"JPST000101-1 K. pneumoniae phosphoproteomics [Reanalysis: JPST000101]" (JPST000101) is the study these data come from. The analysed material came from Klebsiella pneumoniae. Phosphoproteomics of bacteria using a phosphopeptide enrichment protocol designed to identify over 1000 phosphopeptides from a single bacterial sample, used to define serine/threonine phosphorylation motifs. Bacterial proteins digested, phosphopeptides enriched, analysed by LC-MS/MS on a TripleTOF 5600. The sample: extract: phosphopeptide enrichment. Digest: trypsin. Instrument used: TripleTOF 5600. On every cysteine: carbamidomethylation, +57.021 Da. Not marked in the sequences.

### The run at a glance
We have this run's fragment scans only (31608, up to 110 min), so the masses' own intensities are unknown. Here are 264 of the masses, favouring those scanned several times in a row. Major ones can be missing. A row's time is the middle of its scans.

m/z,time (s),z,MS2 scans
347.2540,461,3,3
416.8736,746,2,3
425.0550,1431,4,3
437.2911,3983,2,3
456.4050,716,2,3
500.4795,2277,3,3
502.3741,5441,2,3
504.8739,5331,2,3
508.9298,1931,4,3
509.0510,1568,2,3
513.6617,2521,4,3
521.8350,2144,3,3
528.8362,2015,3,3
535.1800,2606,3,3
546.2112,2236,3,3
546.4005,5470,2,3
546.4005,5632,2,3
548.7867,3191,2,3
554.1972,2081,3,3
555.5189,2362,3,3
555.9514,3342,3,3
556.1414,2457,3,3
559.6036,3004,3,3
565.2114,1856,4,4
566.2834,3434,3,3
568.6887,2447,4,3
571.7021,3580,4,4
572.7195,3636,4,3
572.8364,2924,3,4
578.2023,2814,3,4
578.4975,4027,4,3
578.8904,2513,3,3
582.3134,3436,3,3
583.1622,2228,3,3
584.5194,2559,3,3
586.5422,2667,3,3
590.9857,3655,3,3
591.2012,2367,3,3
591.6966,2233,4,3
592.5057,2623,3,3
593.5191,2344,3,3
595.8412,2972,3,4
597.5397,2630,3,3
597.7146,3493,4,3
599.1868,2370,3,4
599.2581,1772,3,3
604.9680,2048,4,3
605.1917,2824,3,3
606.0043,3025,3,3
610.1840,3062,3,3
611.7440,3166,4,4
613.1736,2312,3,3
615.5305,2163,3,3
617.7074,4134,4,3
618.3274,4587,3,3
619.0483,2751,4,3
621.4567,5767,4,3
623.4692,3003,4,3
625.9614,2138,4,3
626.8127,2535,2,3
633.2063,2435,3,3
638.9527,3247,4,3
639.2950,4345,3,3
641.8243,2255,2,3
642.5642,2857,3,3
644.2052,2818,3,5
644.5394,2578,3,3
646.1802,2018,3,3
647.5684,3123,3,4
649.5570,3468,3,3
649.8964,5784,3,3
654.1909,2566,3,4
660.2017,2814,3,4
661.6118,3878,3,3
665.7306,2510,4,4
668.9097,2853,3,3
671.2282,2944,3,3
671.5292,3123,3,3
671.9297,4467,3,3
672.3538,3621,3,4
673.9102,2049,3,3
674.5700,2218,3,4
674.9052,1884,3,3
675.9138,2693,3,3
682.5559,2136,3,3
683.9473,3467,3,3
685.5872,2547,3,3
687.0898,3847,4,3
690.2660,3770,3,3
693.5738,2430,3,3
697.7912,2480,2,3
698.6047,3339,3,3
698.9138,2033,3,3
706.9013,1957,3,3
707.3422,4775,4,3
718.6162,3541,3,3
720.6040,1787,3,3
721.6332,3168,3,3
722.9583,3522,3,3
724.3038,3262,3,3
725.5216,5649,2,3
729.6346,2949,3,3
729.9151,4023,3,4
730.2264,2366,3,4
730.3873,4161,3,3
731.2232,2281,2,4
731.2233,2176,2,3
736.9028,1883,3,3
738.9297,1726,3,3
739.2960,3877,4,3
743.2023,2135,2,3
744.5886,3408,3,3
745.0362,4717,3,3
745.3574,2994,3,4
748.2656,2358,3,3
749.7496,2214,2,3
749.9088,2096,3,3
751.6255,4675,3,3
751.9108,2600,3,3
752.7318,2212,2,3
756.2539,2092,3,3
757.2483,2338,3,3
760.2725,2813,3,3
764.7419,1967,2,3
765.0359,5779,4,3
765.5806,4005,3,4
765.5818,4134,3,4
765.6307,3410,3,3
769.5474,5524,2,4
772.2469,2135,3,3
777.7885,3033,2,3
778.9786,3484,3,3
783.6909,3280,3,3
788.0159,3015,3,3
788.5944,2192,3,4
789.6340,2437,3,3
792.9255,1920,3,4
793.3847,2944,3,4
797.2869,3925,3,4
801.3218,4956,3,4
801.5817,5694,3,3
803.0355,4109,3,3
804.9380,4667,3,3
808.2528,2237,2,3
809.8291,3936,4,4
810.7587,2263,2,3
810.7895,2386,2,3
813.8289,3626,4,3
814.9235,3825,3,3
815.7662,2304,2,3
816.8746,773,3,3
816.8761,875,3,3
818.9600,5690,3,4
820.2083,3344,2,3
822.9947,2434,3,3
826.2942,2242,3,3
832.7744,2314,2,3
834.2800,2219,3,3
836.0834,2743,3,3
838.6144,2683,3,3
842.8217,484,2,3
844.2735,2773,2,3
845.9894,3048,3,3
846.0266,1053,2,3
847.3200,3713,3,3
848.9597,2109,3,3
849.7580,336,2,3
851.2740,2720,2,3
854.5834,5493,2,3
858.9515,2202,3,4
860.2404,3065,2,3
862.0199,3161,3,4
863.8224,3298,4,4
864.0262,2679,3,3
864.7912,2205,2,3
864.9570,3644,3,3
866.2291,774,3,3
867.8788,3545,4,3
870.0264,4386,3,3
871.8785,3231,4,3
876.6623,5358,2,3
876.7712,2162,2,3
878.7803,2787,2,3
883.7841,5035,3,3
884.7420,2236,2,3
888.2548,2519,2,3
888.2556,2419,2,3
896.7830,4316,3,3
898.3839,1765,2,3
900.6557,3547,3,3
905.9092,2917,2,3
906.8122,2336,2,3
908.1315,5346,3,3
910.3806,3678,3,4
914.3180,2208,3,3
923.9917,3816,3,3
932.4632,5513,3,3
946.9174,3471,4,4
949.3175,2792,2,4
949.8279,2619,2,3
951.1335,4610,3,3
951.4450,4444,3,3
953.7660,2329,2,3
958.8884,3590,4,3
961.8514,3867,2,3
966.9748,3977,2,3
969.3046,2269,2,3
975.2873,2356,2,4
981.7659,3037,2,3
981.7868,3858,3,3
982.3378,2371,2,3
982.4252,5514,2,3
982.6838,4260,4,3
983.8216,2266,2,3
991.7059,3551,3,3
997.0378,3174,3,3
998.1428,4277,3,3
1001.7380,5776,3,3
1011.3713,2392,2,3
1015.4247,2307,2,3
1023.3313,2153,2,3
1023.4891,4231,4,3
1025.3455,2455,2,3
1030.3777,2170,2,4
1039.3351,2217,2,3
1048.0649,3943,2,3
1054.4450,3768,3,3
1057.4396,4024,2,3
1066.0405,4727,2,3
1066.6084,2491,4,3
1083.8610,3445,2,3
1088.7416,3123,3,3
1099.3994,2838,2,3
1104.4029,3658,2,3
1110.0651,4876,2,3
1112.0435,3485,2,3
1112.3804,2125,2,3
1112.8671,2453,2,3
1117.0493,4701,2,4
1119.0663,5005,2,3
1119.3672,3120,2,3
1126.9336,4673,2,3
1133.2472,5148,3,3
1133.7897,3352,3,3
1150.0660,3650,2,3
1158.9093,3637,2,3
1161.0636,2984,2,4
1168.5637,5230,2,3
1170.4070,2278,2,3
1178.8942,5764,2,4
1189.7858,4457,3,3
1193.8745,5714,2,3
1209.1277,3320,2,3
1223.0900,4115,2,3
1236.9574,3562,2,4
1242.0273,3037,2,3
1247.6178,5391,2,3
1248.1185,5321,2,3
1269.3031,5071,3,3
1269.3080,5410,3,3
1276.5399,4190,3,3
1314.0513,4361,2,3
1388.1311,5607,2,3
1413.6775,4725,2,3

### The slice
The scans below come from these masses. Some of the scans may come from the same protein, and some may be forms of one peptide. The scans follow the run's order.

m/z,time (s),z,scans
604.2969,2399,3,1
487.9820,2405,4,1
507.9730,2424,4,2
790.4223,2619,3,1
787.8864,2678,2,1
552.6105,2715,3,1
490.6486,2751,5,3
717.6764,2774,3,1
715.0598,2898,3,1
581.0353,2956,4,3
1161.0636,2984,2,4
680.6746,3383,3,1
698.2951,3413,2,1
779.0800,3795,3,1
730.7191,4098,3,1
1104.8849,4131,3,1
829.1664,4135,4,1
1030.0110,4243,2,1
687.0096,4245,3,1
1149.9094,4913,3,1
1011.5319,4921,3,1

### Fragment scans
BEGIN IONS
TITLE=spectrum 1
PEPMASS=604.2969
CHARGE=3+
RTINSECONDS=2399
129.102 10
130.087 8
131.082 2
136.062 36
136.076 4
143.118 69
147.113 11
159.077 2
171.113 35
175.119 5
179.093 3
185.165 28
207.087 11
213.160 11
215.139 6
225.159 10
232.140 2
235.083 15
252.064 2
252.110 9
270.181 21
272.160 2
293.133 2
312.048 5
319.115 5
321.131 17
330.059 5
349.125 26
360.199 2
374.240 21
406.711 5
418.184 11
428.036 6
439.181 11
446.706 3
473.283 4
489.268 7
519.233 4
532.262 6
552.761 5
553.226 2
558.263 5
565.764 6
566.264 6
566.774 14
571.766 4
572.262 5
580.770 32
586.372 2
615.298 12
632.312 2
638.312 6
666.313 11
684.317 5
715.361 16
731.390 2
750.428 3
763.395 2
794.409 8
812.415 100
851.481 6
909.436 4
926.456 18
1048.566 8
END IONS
Annotation: 147.113 = y1 +K; 374.240 = y4 +GGI; 489.268 = y5 +D; 715.361 = y7 +PE; 812.415 = y8 +P; 406.711 = y8++; 926.456 = y9 +N; 532.262 = y10++ +H; 171.113 = b2 +GI; 270.181 = b3 +V; 129.102 = y1-H2O; 130.087 = y1-NH3; 794.409 = y8-H2O; 909.436 = y9-NH3; 566.774 = y11-H3PO4++; 615.298 = y12-H3PO4++; 143.118 = a2; 185.165 = int(IV-CO); 213.160 = int(IV); 215.139 = int(IT); 252.110 = int(HN); 439.181 = int(PPED); 553.226 = int(PPEDGG)
Candidate: GIVITPS[Phospho]HNPPEDGGIK [fairly confident, 95%]

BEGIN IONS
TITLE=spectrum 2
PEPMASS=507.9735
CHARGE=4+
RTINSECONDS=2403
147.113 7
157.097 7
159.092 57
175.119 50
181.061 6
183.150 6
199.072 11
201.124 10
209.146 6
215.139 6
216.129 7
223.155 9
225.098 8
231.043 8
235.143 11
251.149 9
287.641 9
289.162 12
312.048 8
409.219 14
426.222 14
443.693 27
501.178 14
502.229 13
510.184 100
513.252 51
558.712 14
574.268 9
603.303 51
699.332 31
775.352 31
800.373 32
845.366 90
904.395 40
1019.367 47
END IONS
Annotation: 175.119 = y1 +R; 289.162 = y2 +N; 426.222 = y3 +H; 513.252 = y4 +S; 699.332 = y5 +W; 800.373 = y6 +T; 251.149 = b2 +HI; 574.268 = b5 +AHD; 287.641 = b5++; 1019.367 = b8 +Y[Phospho]SD; 510.184 = b8++; 558.712 = b9++ +P; 501.178 = b8-H2O++; 223.155 = a2; 215.139 = int(LT); 225.098 = int(SH); 159.092 = immonium W
Candidate: HIAHDY[Phospho]SDPLTWSHNR [confident, 98%]

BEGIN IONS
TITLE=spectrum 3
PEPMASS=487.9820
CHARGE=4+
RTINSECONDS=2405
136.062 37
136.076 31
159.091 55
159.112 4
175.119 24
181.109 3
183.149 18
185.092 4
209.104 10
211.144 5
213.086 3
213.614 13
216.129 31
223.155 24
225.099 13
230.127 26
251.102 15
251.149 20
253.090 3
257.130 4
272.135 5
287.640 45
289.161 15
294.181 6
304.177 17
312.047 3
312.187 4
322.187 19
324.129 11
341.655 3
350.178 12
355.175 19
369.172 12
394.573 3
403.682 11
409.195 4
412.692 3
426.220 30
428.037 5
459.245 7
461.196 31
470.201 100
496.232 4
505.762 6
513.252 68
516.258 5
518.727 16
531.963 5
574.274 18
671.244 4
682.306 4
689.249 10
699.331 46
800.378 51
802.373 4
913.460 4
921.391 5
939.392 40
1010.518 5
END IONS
Compared with scan 2, the neutral mass is about 79.97 Da lighter. Shared peaks include scan 2's b5, b5++, y1, y2, y3, y4, y5 and y6. Moved by the same mass, divided by the ion's charge: that scan's b8 to 939.392, b8++ to 470.201, b9++ to 518.727.
Annotation: 175.119 = y1 +R; 289.161 = y2 +N; 426.220 = y3 +H; 213.614 = y3++; 513.252 = y4 +S; 257.130 = y4++; 699.331 = y5 +W; 800.378 = y6 +T; 913.460 = y7 +L; 1010.518 = y8 +P; 505.762 = y8++; 251.149 = b2 +HI; 322.187 = b3 +A; 459.245 = b4 +H; 230.127 = b4++; 574.274 = b5 +D; 287.640 = b5++; 369.172 = b6++ +Y; 412.692 = b7++ +S; 939.392 = b8 +D; 470.201 = b8++; 518.727 = b9++ +P; 272.135 = y2-NH3; 409.195 = y3-NH3; 682.306 = y5-NH3; 341.655 = y5-NH3++; 304.177 = b3-H2O; 403.682 = b7-H2O++; 921.391 = b8-H2O; 461.196 = b8-H2O++; 223.155 = a2; 181.109 = int(AH-CO); 183.149 = int(PL-CO); 185.092 = int(DP-CO); 209.104 = int(AH); 211.144 = int(PL); 213.086 = int(DP); 225.099 = int(SH); 251.102 = int(YS); 253.090 = int(HD); 324.129 = int(AHD); 136.076 = immonium Y; 159.091 = immonium W
Candidate: HIAHDYSDPLTWSHNR [confident, 99%]

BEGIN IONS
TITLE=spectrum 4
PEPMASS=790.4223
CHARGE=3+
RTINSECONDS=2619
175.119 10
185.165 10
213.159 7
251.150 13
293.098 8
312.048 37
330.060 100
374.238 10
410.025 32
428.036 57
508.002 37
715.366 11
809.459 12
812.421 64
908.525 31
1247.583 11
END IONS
Relative to scan 1, this peptide measures about 558.38 Da heavier. Shared peaks include scan 1's y4, y7 and y8.
Annotation: 374.238 = y4; 715.366 = y7 +PED; 812.421 = y8 +P; 809.459 = b9; 908.525 = b10 +V
Candidate: KGGPLADGIVITPSHNPPEDGGIK [fairly confident, 90%]

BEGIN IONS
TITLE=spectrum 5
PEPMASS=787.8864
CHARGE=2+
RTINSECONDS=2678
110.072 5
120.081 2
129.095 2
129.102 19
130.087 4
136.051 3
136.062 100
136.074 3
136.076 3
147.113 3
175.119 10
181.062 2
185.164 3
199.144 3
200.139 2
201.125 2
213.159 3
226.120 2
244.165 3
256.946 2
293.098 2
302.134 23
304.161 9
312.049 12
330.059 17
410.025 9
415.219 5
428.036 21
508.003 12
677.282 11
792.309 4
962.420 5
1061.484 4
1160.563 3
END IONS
Annotation: 175.119 = y1 +R; 304.161 = y2 +E; 677.282 = y6; 792.309 = y7 +D; 962.420 = y9 +GI; 1061.484 = y10 +V; 1160.563 = y11 +V; 302.134 = b3 +SDV; 415.219 = b4 +I
Candidate: SDVIVVGIDGSNDER [confident, 99%]

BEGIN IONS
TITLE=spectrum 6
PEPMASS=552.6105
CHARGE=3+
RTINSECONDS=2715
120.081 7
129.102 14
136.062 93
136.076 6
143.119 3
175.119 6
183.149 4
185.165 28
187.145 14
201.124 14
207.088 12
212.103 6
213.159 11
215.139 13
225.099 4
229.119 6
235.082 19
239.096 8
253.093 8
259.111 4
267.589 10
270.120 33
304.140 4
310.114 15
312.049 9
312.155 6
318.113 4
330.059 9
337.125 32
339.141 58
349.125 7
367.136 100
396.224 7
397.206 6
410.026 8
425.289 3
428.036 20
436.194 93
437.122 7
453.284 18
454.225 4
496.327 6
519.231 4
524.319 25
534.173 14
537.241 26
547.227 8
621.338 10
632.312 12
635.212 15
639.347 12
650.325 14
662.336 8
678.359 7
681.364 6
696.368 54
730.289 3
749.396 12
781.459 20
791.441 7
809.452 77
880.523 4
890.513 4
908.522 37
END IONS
Annotation: 270.120 = y2 +HN; 437.122 = y3 +S[Phospho]; 534.173 = y4 +P; 267.589 = y4++; 318.113 = y5++ +T; 453.284 = b5; 524.319 = b6 +A; 639.347 = b7 +D; 696.368 = b8 +G; 809.452 = b9 +I; 908.522 = b10 +V; 253.093 = y2-NH3; 339.141 = y3-H3PO4; 436.194 = y4-H3PO4; 537.241 = y5-H3PO4; 650.325 = y6-H3PO4; 730.289 = y6-H2O; 749.396 = y7-H3PO4; 621.338 = b7-H2O; 678.359 = b8-H2O; 791.441 = b9-H2O; 396.224 = b9-H2O++; 890.513 = b10-H2O; 425.289 = a5; 496.327 = a6; 781.459 = a9; 880.523 = a10; 185.165 = int(IV-CO); 187.145 = int(IT-CO); 212.103 = int(GGP); 213.159 = int(IV); 215.139 = int(IT); 397.206 = int(PLAD)
Candidate: KGGPLADGIVITPS[Phospho]HN [confident, 99%]

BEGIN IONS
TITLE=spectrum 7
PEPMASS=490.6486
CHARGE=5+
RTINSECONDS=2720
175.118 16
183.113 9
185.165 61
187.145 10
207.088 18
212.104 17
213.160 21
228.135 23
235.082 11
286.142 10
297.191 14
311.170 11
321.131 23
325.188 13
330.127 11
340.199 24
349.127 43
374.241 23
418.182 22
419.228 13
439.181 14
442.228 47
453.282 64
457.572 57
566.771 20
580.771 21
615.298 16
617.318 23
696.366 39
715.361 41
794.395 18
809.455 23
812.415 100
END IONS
Against scan 4, this peptide measures about 79.96 Da heavier. The peaks in common include that scan's b9, y4, y7 and y8.
Annotation: 374.241 = y4; 715.361 = y7 +PED; 812.415 = y8 +P; 340.199 = b4; 453.282 = b5 +L; 696.366 = b8 +ADG; 809.455 = b9 +I; 794.395 = y8-H2O; 566.771 = y11-H3PO4++; 615.298 = y12-H3PO4++; 311.170 = b7-H2O++; 185.165 = int(IV-CO); 212.104 = int(NP); 213.160 = int(IV); 228.135 = int(GGI); 286.142 = int(DGI); 325.188 = int(GGPL); 439.181 = int(PPED)
Candidate: KGGPLADGIVITPS[Phospho]HNPPEDGGIK [leaning, 80%]; else KGGPLADGIVIT[Phospho]PSHNPPEDGGIK [doubtful, 5%]
Too few site-determining ions to place the modification firmly.

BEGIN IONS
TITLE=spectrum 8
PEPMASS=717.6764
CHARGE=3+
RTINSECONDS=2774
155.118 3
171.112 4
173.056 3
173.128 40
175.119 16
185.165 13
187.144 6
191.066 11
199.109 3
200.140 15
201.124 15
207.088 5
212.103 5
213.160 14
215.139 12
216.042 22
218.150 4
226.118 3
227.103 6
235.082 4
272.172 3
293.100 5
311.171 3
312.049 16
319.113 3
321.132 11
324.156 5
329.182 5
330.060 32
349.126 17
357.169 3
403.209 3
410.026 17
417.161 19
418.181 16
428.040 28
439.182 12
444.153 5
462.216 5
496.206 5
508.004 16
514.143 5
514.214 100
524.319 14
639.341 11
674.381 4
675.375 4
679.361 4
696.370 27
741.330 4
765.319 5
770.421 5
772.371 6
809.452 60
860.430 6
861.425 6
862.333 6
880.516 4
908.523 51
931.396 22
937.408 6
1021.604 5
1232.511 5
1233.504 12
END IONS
Compared with scan 6, this peptide measures about 495.20 Da heavier. The peaks in common include scan 6's b6, b7, b8, b9 and b10. Moved by the same mass: that scan's y2 to 765.319 (y7 here).
Annotation: 191.066 = y2 +DG; 417.161 = y4 +PE; 514.214 = y5 +P; 765.319 = y7 +HN; 524.319 = b6; 639.341 = b7 +D; 696.370 = b8 +G; 809.452 = b9 +I; 908.523 = b10 +V; 1021.604 = b11 +I; 173.056 = y2-H2O; 496.206 = y5-H2O; 931.396 = y9-H2O; 226.118 = b3-NH3; 311.171 = b7-H2O++; 770.421 = b16-H3PO4++; 171.112 = int(GI); 185.165 = int(IV-CO); 199.109 = int(PE-CO); 212.103 = int(NP); 213.160 = int(IV); 227.103 = int(PE); 324.156 = int(PPE); 439.182 = int(PPED)
Candidate: KGGPLADGIVIT[Phospho]PSHNPPEDG [fairly confident, 85%]; else KGGPLADGIVITPS[Phospho]HNPPEDG [doubtful, 15%]
Too few site-determining ions to place the modification firmly.

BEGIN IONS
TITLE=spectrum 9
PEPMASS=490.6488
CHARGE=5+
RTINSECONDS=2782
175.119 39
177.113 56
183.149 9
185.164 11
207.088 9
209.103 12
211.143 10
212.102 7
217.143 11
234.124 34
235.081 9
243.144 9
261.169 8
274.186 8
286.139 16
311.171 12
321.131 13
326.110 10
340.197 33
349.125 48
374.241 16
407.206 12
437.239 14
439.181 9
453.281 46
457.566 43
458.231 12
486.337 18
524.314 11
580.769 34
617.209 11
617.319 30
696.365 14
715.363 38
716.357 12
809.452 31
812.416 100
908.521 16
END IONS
Compared with scan 4, this peptide measures about 79.96 Da heavier. Recurring here: that scan's b9, b10, y4, y7 and y8.
Annotation: 374.241 = y4; 715.363 = y7 +PED; 812.416 = y8 +P; 243.144 = b3 +KGG; 340.197 = b4 +P; 453.281 = b5 +L; 524.314 = b6 +A; 696.365 = b8 +DG; 809.452 = b9 +I; 908.521 = b10 +V; 311.171 = b7-H2O++; 212.102 = int(GGP); 286.139 = int(DGI); 439.181 = int(PPED)
Candidate: KGGPLADGIVIT[Phospho]PSHNPPEDGGIK [leaning, 65%]; else KGGPLADGIVITPS[Phospho]HNPPEDGGIK [doubtful, 25%]
Too few site-determining ions to place the modification firmly.

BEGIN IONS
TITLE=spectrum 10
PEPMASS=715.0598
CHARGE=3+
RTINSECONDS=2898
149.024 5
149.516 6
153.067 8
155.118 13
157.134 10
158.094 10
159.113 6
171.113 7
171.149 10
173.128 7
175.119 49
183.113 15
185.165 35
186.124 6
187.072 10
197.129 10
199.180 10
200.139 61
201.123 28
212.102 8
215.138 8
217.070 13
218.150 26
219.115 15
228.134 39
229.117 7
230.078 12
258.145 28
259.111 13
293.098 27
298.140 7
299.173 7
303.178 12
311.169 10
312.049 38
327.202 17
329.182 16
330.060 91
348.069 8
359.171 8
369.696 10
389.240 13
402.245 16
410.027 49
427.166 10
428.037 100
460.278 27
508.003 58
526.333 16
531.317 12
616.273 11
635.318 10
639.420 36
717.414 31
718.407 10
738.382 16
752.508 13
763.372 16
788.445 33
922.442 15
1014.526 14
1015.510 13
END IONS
Annotation: 389.240 = y3 +IEK; 460.278 = y4 +A; 531.317 = y5 +A; 717.414 = y7 +SV; 788.445 = y8 +A; 526.333 = b5; 639.420 = b6 +I; 752.508 = b7 +L; 258.145 = y2-H2O
Candidate: KVQGIILDNADSTASVAAIEK [fairly confident, 90%]

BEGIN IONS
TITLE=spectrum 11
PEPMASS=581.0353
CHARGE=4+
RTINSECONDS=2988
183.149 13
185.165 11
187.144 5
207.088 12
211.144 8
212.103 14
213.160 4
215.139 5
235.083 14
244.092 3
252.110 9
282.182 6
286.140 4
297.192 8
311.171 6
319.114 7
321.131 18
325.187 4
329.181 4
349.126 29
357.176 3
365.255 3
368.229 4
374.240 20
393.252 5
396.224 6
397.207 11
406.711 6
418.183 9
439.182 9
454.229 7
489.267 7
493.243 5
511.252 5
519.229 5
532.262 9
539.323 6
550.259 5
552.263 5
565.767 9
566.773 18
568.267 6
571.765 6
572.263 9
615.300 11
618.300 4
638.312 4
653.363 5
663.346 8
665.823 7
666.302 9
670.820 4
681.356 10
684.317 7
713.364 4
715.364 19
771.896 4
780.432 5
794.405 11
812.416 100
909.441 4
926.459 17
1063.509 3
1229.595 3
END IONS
Relative to scan 1, this peptide measures about 510.24 Da heavier. Shared peaks include scan 1's y4, y5, y7, y8, y8++, y9 and y10++. Shifted by that mass: that scan's b2 to 681.356 (b8 here), b3 to 780.432 (b9 here).
Annotation: 374.240 = y4; 489.267 = y5 +D; 715.364 = y7 +PE; 812.416 = y8 +P; 406.711 = y8++; 926.459 = y9 +N; 1063.509 = y10 +H; 532.262 = y10++; 212.103 = b3 +GGP; 325.187 = b4 +L; 396.224 = b5 +A; 511.252 = b6 +D; 568.267 = b7 +G; 681.356 = b8 +I; 780.432 = b9 +V; 794.405 = y8-H2O; 566.773 = y11-H3PO4++; 1229.595 = y12-H3PO4; 615.300 = y12-H3PO4++; 665.823 = y13-H3PO4++; 771.896 = y15-H3PO4++; 493.243 = b6-H2O; 550.259 = b7-H2O; 663.346 = b8-H2O; 297.192 = a4; 368.229 = a5; 653.363 = a8; 183.149 = int(PL-CO); 185.165 = int(IV-CO); 187.144 = int(IT-CO); 211.144 = int(PL); 213.160 = int(IV); 215.139 = int(IT); 244.092 = int(ADG); 252.110 = int(HN); 282.182 = int(PLA); 286.140 = int(DGI); 357.176 = int(LADG); 397.207 = int(PLAD); 439.182 = int(PPED); 454.229 = int(PLADG)
Candidate: GGPLADGIVITPS[Phospho]HNPPEDGGIK [leaning, 80%]; else GGPLADGIVIT[Phospho]PSHNPPEDGGIK [doubtful, 20%]
Too few site-determining ions to place the modification firmly.

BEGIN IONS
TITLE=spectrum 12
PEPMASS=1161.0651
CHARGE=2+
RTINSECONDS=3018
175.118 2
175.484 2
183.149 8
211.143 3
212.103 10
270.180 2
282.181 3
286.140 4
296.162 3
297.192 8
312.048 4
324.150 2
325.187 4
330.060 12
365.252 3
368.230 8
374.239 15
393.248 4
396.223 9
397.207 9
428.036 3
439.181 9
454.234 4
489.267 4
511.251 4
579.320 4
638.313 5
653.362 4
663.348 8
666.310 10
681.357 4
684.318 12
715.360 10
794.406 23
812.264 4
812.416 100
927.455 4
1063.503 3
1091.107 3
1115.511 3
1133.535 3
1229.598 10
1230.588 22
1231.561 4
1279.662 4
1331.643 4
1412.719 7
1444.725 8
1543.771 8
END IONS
Compared with scan 1, the neutral mass is about 510.25 Da heavier. Shared peaks include that scan's y4, y5, y7 and y8. Moved by the same mass: scan 1's b2 to 681.357 (b8 here).
Annotation: 374.239 = y4; 489.267 = y5 +D; 715.360 = y7 +PE; 812.416 = y8 +P; 212.103 = b3 +GGP; 325.187 = b4 +L; 396.223 = b5 +A; 511.251 = b6 +D; 681.357 = b8 +GI; 794.406 = y8-H2O; 1229.598 = y12-H3PO4; 663.348 = b8-H2O; 297.192 = a4; 368.230 = a5; 653.362 = a8; 183.149 = int(PL-CO); 211.143 = int(PL); 270.180 = int(GIV); 282.181 = int(PLA); 286.140 = int(DGI); 397.207 = int(PLAD); 439.181 = int(PPED)
Candidate: GGPLADGIVITPS[Phospho]HNPPEDGGIK [leaning, 70%]; else GGPLADGIVIT[Phospho]PSHNPPEDGGIK [doubtful, 30%]
Too few site-determining ions to place the modification firmly.

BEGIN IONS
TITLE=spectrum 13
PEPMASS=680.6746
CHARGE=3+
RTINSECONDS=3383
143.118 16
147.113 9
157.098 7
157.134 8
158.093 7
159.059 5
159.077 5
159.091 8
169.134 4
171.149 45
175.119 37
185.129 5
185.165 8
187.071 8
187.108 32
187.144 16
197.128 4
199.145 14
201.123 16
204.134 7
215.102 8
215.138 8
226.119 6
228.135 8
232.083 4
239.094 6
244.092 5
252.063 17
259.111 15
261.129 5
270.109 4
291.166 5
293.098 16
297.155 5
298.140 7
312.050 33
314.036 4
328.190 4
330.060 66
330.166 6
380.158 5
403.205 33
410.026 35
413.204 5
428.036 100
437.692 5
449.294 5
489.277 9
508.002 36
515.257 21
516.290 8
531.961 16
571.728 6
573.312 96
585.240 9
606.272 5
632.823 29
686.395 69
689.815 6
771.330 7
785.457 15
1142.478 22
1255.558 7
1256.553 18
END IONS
Annotation: 175.119 = y1 +R; 403.205 = y4 +GNG; 516.290 = y5 +I; 573.312 = y6 +G; 686.395 = y7 +I; 785.457 = y8 +V; 187.071 = b2 +GE; 585.240 = b5 +NFH; 771.330 = b6 +W; 1142.478 = b10; 571.728 = b10++; 1255.558 = b11 +L; 158.093 = y1-NH3; 159.077 = a2; 228.135 = int(GIG); 244.092 = int(GDA); 159.091 = immonium W
Candidate: GENFHWQGDALVIGIGNGR [confident, 99%]

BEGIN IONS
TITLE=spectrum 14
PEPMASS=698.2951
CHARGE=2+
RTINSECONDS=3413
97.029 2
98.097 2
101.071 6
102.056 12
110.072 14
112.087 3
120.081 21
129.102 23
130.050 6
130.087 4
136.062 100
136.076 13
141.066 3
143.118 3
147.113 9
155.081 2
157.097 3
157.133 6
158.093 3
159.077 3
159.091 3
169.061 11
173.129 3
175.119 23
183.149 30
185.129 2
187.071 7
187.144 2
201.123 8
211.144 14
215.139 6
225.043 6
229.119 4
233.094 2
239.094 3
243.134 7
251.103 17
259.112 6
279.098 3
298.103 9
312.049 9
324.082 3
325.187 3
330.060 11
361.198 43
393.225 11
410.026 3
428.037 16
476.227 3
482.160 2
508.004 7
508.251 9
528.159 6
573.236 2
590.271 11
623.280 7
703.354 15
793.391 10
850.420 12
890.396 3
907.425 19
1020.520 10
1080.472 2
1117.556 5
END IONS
Annotation: 175.119 = y1 +R; 361.198 = y2 +W; 476.227 = y3 +D; 590.271 = y4 +N; 703.354 = y5 +L; 850.420 = y6 +F; 1080.472 = y8 +DD; 187.071 = b2 +EG; 158.093 = y1-NH3; 573.236 = y4-NH3; 169.061 = b2-H2O; 298.103 = b3-H2O; 528.159 = b5-H2O; 102.056 = a1; 159.077 = a2; 112.087 = immonium R-NH3; 120.081 = immonium F; 159.091 = immonium W
Candidate: EGEDDFLNDWR [confident, 99%]

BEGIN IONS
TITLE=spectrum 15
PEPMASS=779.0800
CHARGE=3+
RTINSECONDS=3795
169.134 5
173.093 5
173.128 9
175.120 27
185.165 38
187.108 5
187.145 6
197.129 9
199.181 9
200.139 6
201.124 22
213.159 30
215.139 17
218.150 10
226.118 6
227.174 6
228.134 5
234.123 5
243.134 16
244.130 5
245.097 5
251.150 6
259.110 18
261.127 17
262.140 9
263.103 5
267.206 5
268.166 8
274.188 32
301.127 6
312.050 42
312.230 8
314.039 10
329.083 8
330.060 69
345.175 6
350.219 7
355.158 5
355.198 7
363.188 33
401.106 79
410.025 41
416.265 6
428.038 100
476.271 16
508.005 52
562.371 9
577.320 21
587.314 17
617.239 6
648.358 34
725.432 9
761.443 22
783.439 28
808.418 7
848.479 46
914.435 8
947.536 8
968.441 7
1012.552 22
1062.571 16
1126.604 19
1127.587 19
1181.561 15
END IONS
Annotation: 262.140 = y2 +DK; 363.188 = y3 +T; 476.271 = y4 +L; 577.320 = y5 +T; 648.358 = y6 +A; 761.443 = y7 +L; 848.479 = y8 +S; 947.536 = y9 +V; 1062.571 = y10 +D; 213.159 = b2 +VL; 312.230 = b3 +V; 562.371 = b5 +IH; 725.432 = b6 +Y; 1012.552 = b9 +TAD; 1126.604 = b10 +N; 244.130 = y2-H2O; 345.175 = y3-H2O; 173.093 = y3-H2O++; 185.165 = a2; 350.219 = int(VIH)
Candidate: VLVIHYTADNFDVSLATLTDK [confident, 99%]

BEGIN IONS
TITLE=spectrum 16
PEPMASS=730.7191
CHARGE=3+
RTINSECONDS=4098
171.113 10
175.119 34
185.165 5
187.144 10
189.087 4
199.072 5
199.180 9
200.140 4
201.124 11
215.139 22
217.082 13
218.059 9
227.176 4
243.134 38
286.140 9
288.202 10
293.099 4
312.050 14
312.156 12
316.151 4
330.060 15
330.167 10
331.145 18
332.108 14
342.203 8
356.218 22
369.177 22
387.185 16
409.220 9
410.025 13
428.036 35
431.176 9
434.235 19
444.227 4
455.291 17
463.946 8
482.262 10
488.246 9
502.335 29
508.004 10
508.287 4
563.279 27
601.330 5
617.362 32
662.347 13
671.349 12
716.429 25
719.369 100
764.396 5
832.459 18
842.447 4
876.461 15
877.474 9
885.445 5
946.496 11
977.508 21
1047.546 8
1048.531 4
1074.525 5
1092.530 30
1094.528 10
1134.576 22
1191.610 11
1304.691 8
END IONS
Annotation: 175.119 = y1 +R; 288.202 = y2 +I; 502.335 = y4 +TI; 617.362 = y5 +D; 716.429 = y6 +V; 876.461 = y7 +C; 977.508 = y8 +T; 1092.530 = y9 +D; 1191.610 = y10 +V; 1304.691 = y11 +I; 243.134 = b2 +IE; 356.218 = b3 +I; 455.291 = b4 +V; 1074.525 = y9-H2O; 215.139 = a2; 312.156 = int(DTI-H2O); 316.151 = int(VTD); 330.167 = int(DTI); 332.108 = int(TDD); 342.203 = int(EIV); 431.176 = int(VTDD)
Candidate: IEIVVTDDIVDTCVDTIIR via the M+1 peak [leaning, 80%]; else GIDTIILCGISTNIGVESTAR [doubtful, 10%]
Another sequence also explains some of the peaks.

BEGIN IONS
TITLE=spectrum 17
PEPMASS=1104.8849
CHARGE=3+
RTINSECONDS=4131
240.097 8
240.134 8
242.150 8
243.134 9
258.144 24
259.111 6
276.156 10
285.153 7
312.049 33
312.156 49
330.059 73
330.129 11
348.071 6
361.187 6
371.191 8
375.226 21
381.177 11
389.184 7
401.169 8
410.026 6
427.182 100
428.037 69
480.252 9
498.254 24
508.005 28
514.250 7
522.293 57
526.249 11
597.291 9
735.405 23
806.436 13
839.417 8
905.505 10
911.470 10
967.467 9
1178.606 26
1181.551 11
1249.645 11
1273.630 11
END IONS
Annotation: 276.156 = y2 +EK; 375.226 = y3 +V; 522.293 = y4 +F; 735.405 = y6 +NV; 806.436 = y7 +A; 905.505 = y8 +V; 1178.606 = y11 +GSE; 1249.645 = y12 +A; 243.134 = b2 +EI; 839.417 = b8; 258.144 = y2-H2O; 312.156 = int(PVD); 330.129 = int(VDD); 361.187 = int(NVF); 371.191 = int(LEQ); 401.169 = int(DDVA); 427.182 = int(PVDD); 526.249 = int(PVDDV); 597.291 = int(PVDDVA)
Candidate: EIPVDDVALEQITHNNFQAGSEVANVFVEK [fairly confident, 90%]

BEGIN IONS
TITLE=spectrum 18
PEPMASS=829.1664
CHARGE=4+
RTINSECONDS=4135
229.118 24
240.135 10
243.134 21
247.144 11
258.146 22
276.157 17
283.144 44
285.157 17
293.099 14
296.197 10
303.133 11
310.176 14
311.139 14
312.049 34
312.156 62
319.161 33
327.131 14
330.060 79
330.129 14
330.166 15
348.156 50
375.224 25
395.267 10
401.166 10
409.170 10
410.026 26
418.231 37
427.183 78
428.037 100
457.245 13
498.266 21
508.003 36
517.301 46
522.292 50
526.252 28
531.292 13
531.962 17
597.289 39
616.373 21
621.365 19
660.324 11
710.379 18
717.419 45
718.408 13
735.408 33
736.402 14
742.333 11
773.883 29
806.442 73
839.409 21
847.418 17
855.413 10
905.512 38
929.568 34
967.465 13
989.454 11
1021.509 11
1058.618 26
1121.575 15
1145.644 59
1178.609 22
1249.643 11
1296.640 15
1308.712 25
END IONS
Annotation: 276.157 = y2 +EK; 375.224 = y3 +V; 522.292 = y4 +F; 621.365 = y5 +V; 735.408 = y6 +N; 806.442 = y7 +A; 905.512 = y8 +V; 1121.575 = y10 +SE; 1178.609 = y11 +G; 1249.643 = y12 +A; 243.134 = b2 +EI; 839.409 = b8; 258.146 = y2-H2O; 285.157 = int(VAN); 312.156 = int(PVD); 330.129 = int(VDD); 401.166 = int(DDVA); 427.183 = int(PVDD); 526.252 = int(PVDDV); 597.289 = int(PVDDVA)
Candidate: EIPVDDVALEQITHNNFQAGSEVANVFVEK via the M+1 peak [leaning, 80%]

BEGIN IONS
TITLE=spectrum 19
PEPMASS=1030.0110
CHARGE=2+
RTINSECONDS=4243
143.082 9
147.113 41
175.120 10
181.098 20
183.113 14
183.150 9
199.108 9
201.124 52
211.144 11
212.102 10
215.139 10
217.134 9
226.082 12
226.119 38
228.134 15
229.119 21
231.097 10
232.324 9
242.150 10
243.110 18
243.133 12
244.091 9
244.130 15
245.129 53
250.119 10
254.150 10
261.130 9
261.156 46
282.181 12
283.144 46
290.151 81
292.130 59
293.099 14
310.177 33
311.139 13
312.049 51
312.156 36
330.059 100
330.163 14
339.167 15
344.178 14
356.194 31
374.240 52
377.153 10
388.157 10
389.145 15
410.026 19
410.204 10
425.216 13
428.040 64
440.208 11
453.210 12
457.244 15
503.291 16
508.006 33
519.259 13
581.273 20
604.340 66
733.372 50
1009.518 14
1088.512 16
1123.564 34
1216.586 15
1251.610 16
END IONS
Annotation: 147.113 = y1 +K; 261.156 = y2 +N; 374.240 = y3 +L; 503.291 = y4 +E; 733.372 = y6 +ET; 1009.518 = y8 +YL; 1123.564 = y9 +N; 1251.610 = y10 +Q; 143.082 = b2 +AA; 290.151 = b3 +F; 453.210 = b4 +Y; 581.273 = b5 +Q; 244.130 = y2-NH3; 425.216 = a4; 356.194 = int(QNL); 519.259 = int(YQNL)
Candidate: AAFYQNLQNYLETELNK [confident, 99%]

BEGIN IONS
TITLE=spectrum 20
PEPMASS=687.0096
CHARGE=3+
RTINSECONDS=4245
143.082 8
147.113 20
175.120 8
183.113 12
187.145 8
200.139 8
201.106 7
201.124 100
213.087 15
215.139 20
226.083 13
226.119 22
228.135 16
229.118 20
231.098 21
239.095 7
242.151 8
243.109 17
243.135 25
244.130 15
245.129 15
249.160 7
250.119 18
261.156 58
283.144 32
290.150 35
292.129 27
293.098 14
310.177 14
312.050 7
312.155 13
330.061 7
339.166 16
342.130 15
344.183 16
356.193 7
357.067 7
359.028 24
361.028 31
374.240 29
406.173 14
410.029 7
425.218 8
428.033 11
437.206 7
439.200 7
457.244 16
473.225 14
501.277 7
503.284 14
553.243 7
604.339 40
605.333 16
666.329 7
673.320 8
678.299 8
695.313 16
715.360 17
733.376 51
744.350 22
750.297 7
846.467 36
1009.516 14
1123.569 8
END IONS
Same neutral mass as scan 19, in a different charge state and at about the same time. Shared peaks include scan 19's b3, y1, y2, y3, y4, y6, y8 and y9.
Annotation: 147.113 = y1 +K; 261.156 = y2 +N; 374.240 = y3 +L; 503.284 = y4 +E; 604.339 = y5 +T; 733.376 = y6 +E; 846.467 = y7 +L; 1009.516 = y8 +Y; 1123.569 = y9 +N; 143.082 = b2 +AA; 290.150 = b3 +F; 695.313 = b6 +YQN; 244.130 = y2-NH3; 715.360 = y6-H2O; 678.299 = b6-NH3; 344.183 = int(LET); 356.193 = int(QNL); 406.173 = int(YQN); 439.200 = int(FYQ); 473.225 = int(LETE); 553.243 = int(FYQN)
Candidate: AAFYQNLQNYLETELNK [confident, 99%]

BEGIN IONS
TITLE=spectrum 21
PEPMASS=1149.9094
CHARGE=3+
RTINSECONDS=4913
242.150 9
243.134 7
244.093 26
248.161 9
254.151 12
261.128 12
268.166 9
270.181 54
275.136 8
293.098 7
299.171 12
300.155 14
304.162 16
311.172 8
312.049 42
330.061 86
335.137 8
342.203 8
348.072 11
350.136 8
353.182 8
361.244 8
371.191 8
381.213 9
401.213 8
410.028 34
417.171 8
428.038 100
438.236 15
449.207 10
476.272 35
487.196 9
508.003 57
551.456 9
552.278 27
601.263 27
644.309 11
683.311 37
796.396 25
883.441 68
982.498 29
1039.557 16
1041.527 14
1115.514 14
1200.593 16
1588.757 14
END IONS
Annotation: 381.213 = y3 +YAK; 438.236 = y4 +G; 552.278 = y5 +N; 683.311 = y6 +M; 796.396 = y7 +L; 883.441 = y8 +S; 982.498 = y9 +V; 1200.593 = y11 +AF; 1588.757 = y31++; 270.181 = b3 +GVI; 300.155 = int(IAD); 350.136 = int(ADY); 371.191 = int(AIAD)
Candidate: GVIIQSGNDASIAIADYVAGSQDAFVSLMNGYAK via the M+2 peak [fairly confident, 85%]

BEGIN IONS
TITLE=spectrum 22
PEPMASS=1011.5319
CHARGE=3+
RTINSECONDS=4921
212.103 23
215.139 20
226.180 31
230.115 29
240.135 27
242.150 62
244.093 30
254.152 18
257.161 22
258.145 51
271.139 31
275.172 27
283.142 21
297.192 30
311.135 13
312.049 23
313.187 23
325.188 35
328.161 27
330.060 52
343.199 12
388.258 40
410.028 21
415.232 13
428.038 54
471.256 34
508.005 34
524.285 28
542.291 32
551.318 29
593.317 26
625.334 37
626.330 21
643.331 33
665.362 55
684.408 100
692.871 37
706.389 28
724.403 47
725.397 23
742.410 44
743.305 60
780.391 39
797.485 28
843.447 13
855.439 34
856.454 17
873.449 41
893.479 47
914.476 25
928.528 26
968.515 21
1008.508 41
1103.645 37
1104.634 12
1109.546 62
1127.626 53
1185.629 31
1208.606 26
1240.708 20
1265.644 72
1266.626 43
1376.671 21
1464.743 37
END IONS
Annotation: 275.172 = y2 +QK; 388.258 = y3 +L; 551.318 = y4 +Y; 665.362 = y5 +N; 780.391 = y6 +D; 893.479 = y7 +L; 1008.508 = y8 +D; 1109.546 = y9 +T; 1208.606 = y10 +V; 1265.644 = y11 +G; 1464.743 = y13 +AQ; 230.115 = b3 +AGT; 343.199 = b4 +L; 471.256 = b5 +Q; 542.291 = b6 +A; 643.331 = b7 +T; 742.410 = b8 +V; 873.449 = b9 +M; 1185.629 = b12 +LQA; 257.161 = y2-H2O; 258.145 = y2-NH3; 1376.671 = y12-NH3; 212.103 = b3-H2O; 325.188 = b4-H2O; 524.285 = b6-H2O; 625.334 = b7-H2O; 724.403 = b8-H2O; 855.439 = b9-H2O; 968.515 = b10-H2O; 215.139 = int(TL); 242.150 = int(LQ); 271.139 = int(AQA); 313.187 = int(LQA); 328.161 = int(QAQ)
Candidate: AGTLQATVMLQAQAIAAQGVTDLDNYLQK [confident, 99%]

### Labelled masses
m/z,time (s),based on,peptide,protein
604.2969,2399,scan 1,GIVITPS[Phospho]HNPPEDGGIK,pgm
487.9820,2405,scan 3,HIAHDYSDPLTWSHNR,htpG
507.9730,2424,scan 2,HIAHDY[Phospho]SDPLTWSHNR,htpG
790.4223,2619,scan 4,KGGPLADGIVITPSHNPPEDGGIK,pgm
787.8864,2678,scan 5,SDVIVVGIDGSNDER,D-ribose ABC transporter substrate-binding protein (A0AAW8A9M3)
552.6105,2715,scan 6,KGGPLADGIVITPS[Phospho]HN,pgm
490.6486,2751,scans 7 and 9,KGGPLADGIVITPS[Phospho]HNPPEDGGIK (site uncertain),pgm
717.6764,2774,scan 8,KGGPLADGIVIT[Phospho]PSHNPPEDG (site uncertain),pgm
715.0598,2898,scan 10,KVQGIILDNADSTASVAAIEK,D-ribose ABC transporter substrate-binding protein (A0AAW8A9M3)
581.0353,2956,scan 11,GGPLADGIVITPS[Phospho]HNPPEDGGIK (site uncertain),pgm
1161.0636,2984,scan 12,GGPLADGIVITPS[Phospho]HNPPEDGGIK (site uncertain),pgm
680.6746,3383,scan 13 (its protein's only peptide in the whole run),GENFHWQGDALVIGIGNGR,DAGKc domain-containing protein (A0A919HYT0) (rests on one peptide)
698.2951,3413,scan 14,EGEDDFLNDWR,htpG
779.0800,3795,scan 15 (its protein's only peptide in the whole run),VLVIHYTADNFDVSLATLTDK,amiD (rests on one peptide)
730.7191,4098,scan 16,IEIVVTDDIVDTCVDTIIR via the M+1 peak (uncertain),"glnB, if the peptide is right"
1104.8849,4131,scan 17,EIPVDDVALEQITHNNFQAGSEVANVFVEK,D-ribose ABC transporter substrate-binding protein (A0AAW8A9M3)
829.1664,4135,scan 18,EIPVDDVALEQITHNNFQAGSEVANVFVEK via the M+1 peak (uncertain),"D-ribose ABC transporter substrate-binding protein (A0AAW8A9M3), if the peptide is right"
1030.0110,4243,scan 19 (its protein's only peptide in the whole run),AAFYQNLQNYLETELNK,xthA (rests on one peptide)
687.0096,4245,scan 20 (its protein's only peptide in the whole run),AAFYQNLQNYLETELNK,xthA (rests on one peptide)
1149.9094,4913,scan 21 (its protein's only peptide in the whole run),GVIIQSGNDASIAIADYVAGSQDAFVSLMNGYAK via the M+2 peak,dacC (rests on one peptide)
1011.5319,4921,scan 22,AGTLQATVMLQAQAIAAQGVTDLDNYLQK,a variant or close relative of D-ribose ABC transporter substrate-binding protein (A0AAW8A9M3)

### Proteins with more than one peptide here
- Scans 1, 4, 6, 7, 8, 9, 11 and 12: 5 peptides of Phosphoglucomutase (pgm, A0A332H176). These scans cover residues 133-156 of its 546 residues.
- Scans 2, 3 and 14: 2 peptides of Chaperone protein HtpG (htpG, A6T5N6). These scans cover residues 182-192 and 252-267 of its 624 residues.
- Scans 5, 10, 17 and 22: 4 peptides of D-ribose ABC transporter substrate-binding protein (Q6294_13105, A0AAW8A9M3) or of its close relatives. Scan 18 may belong here too.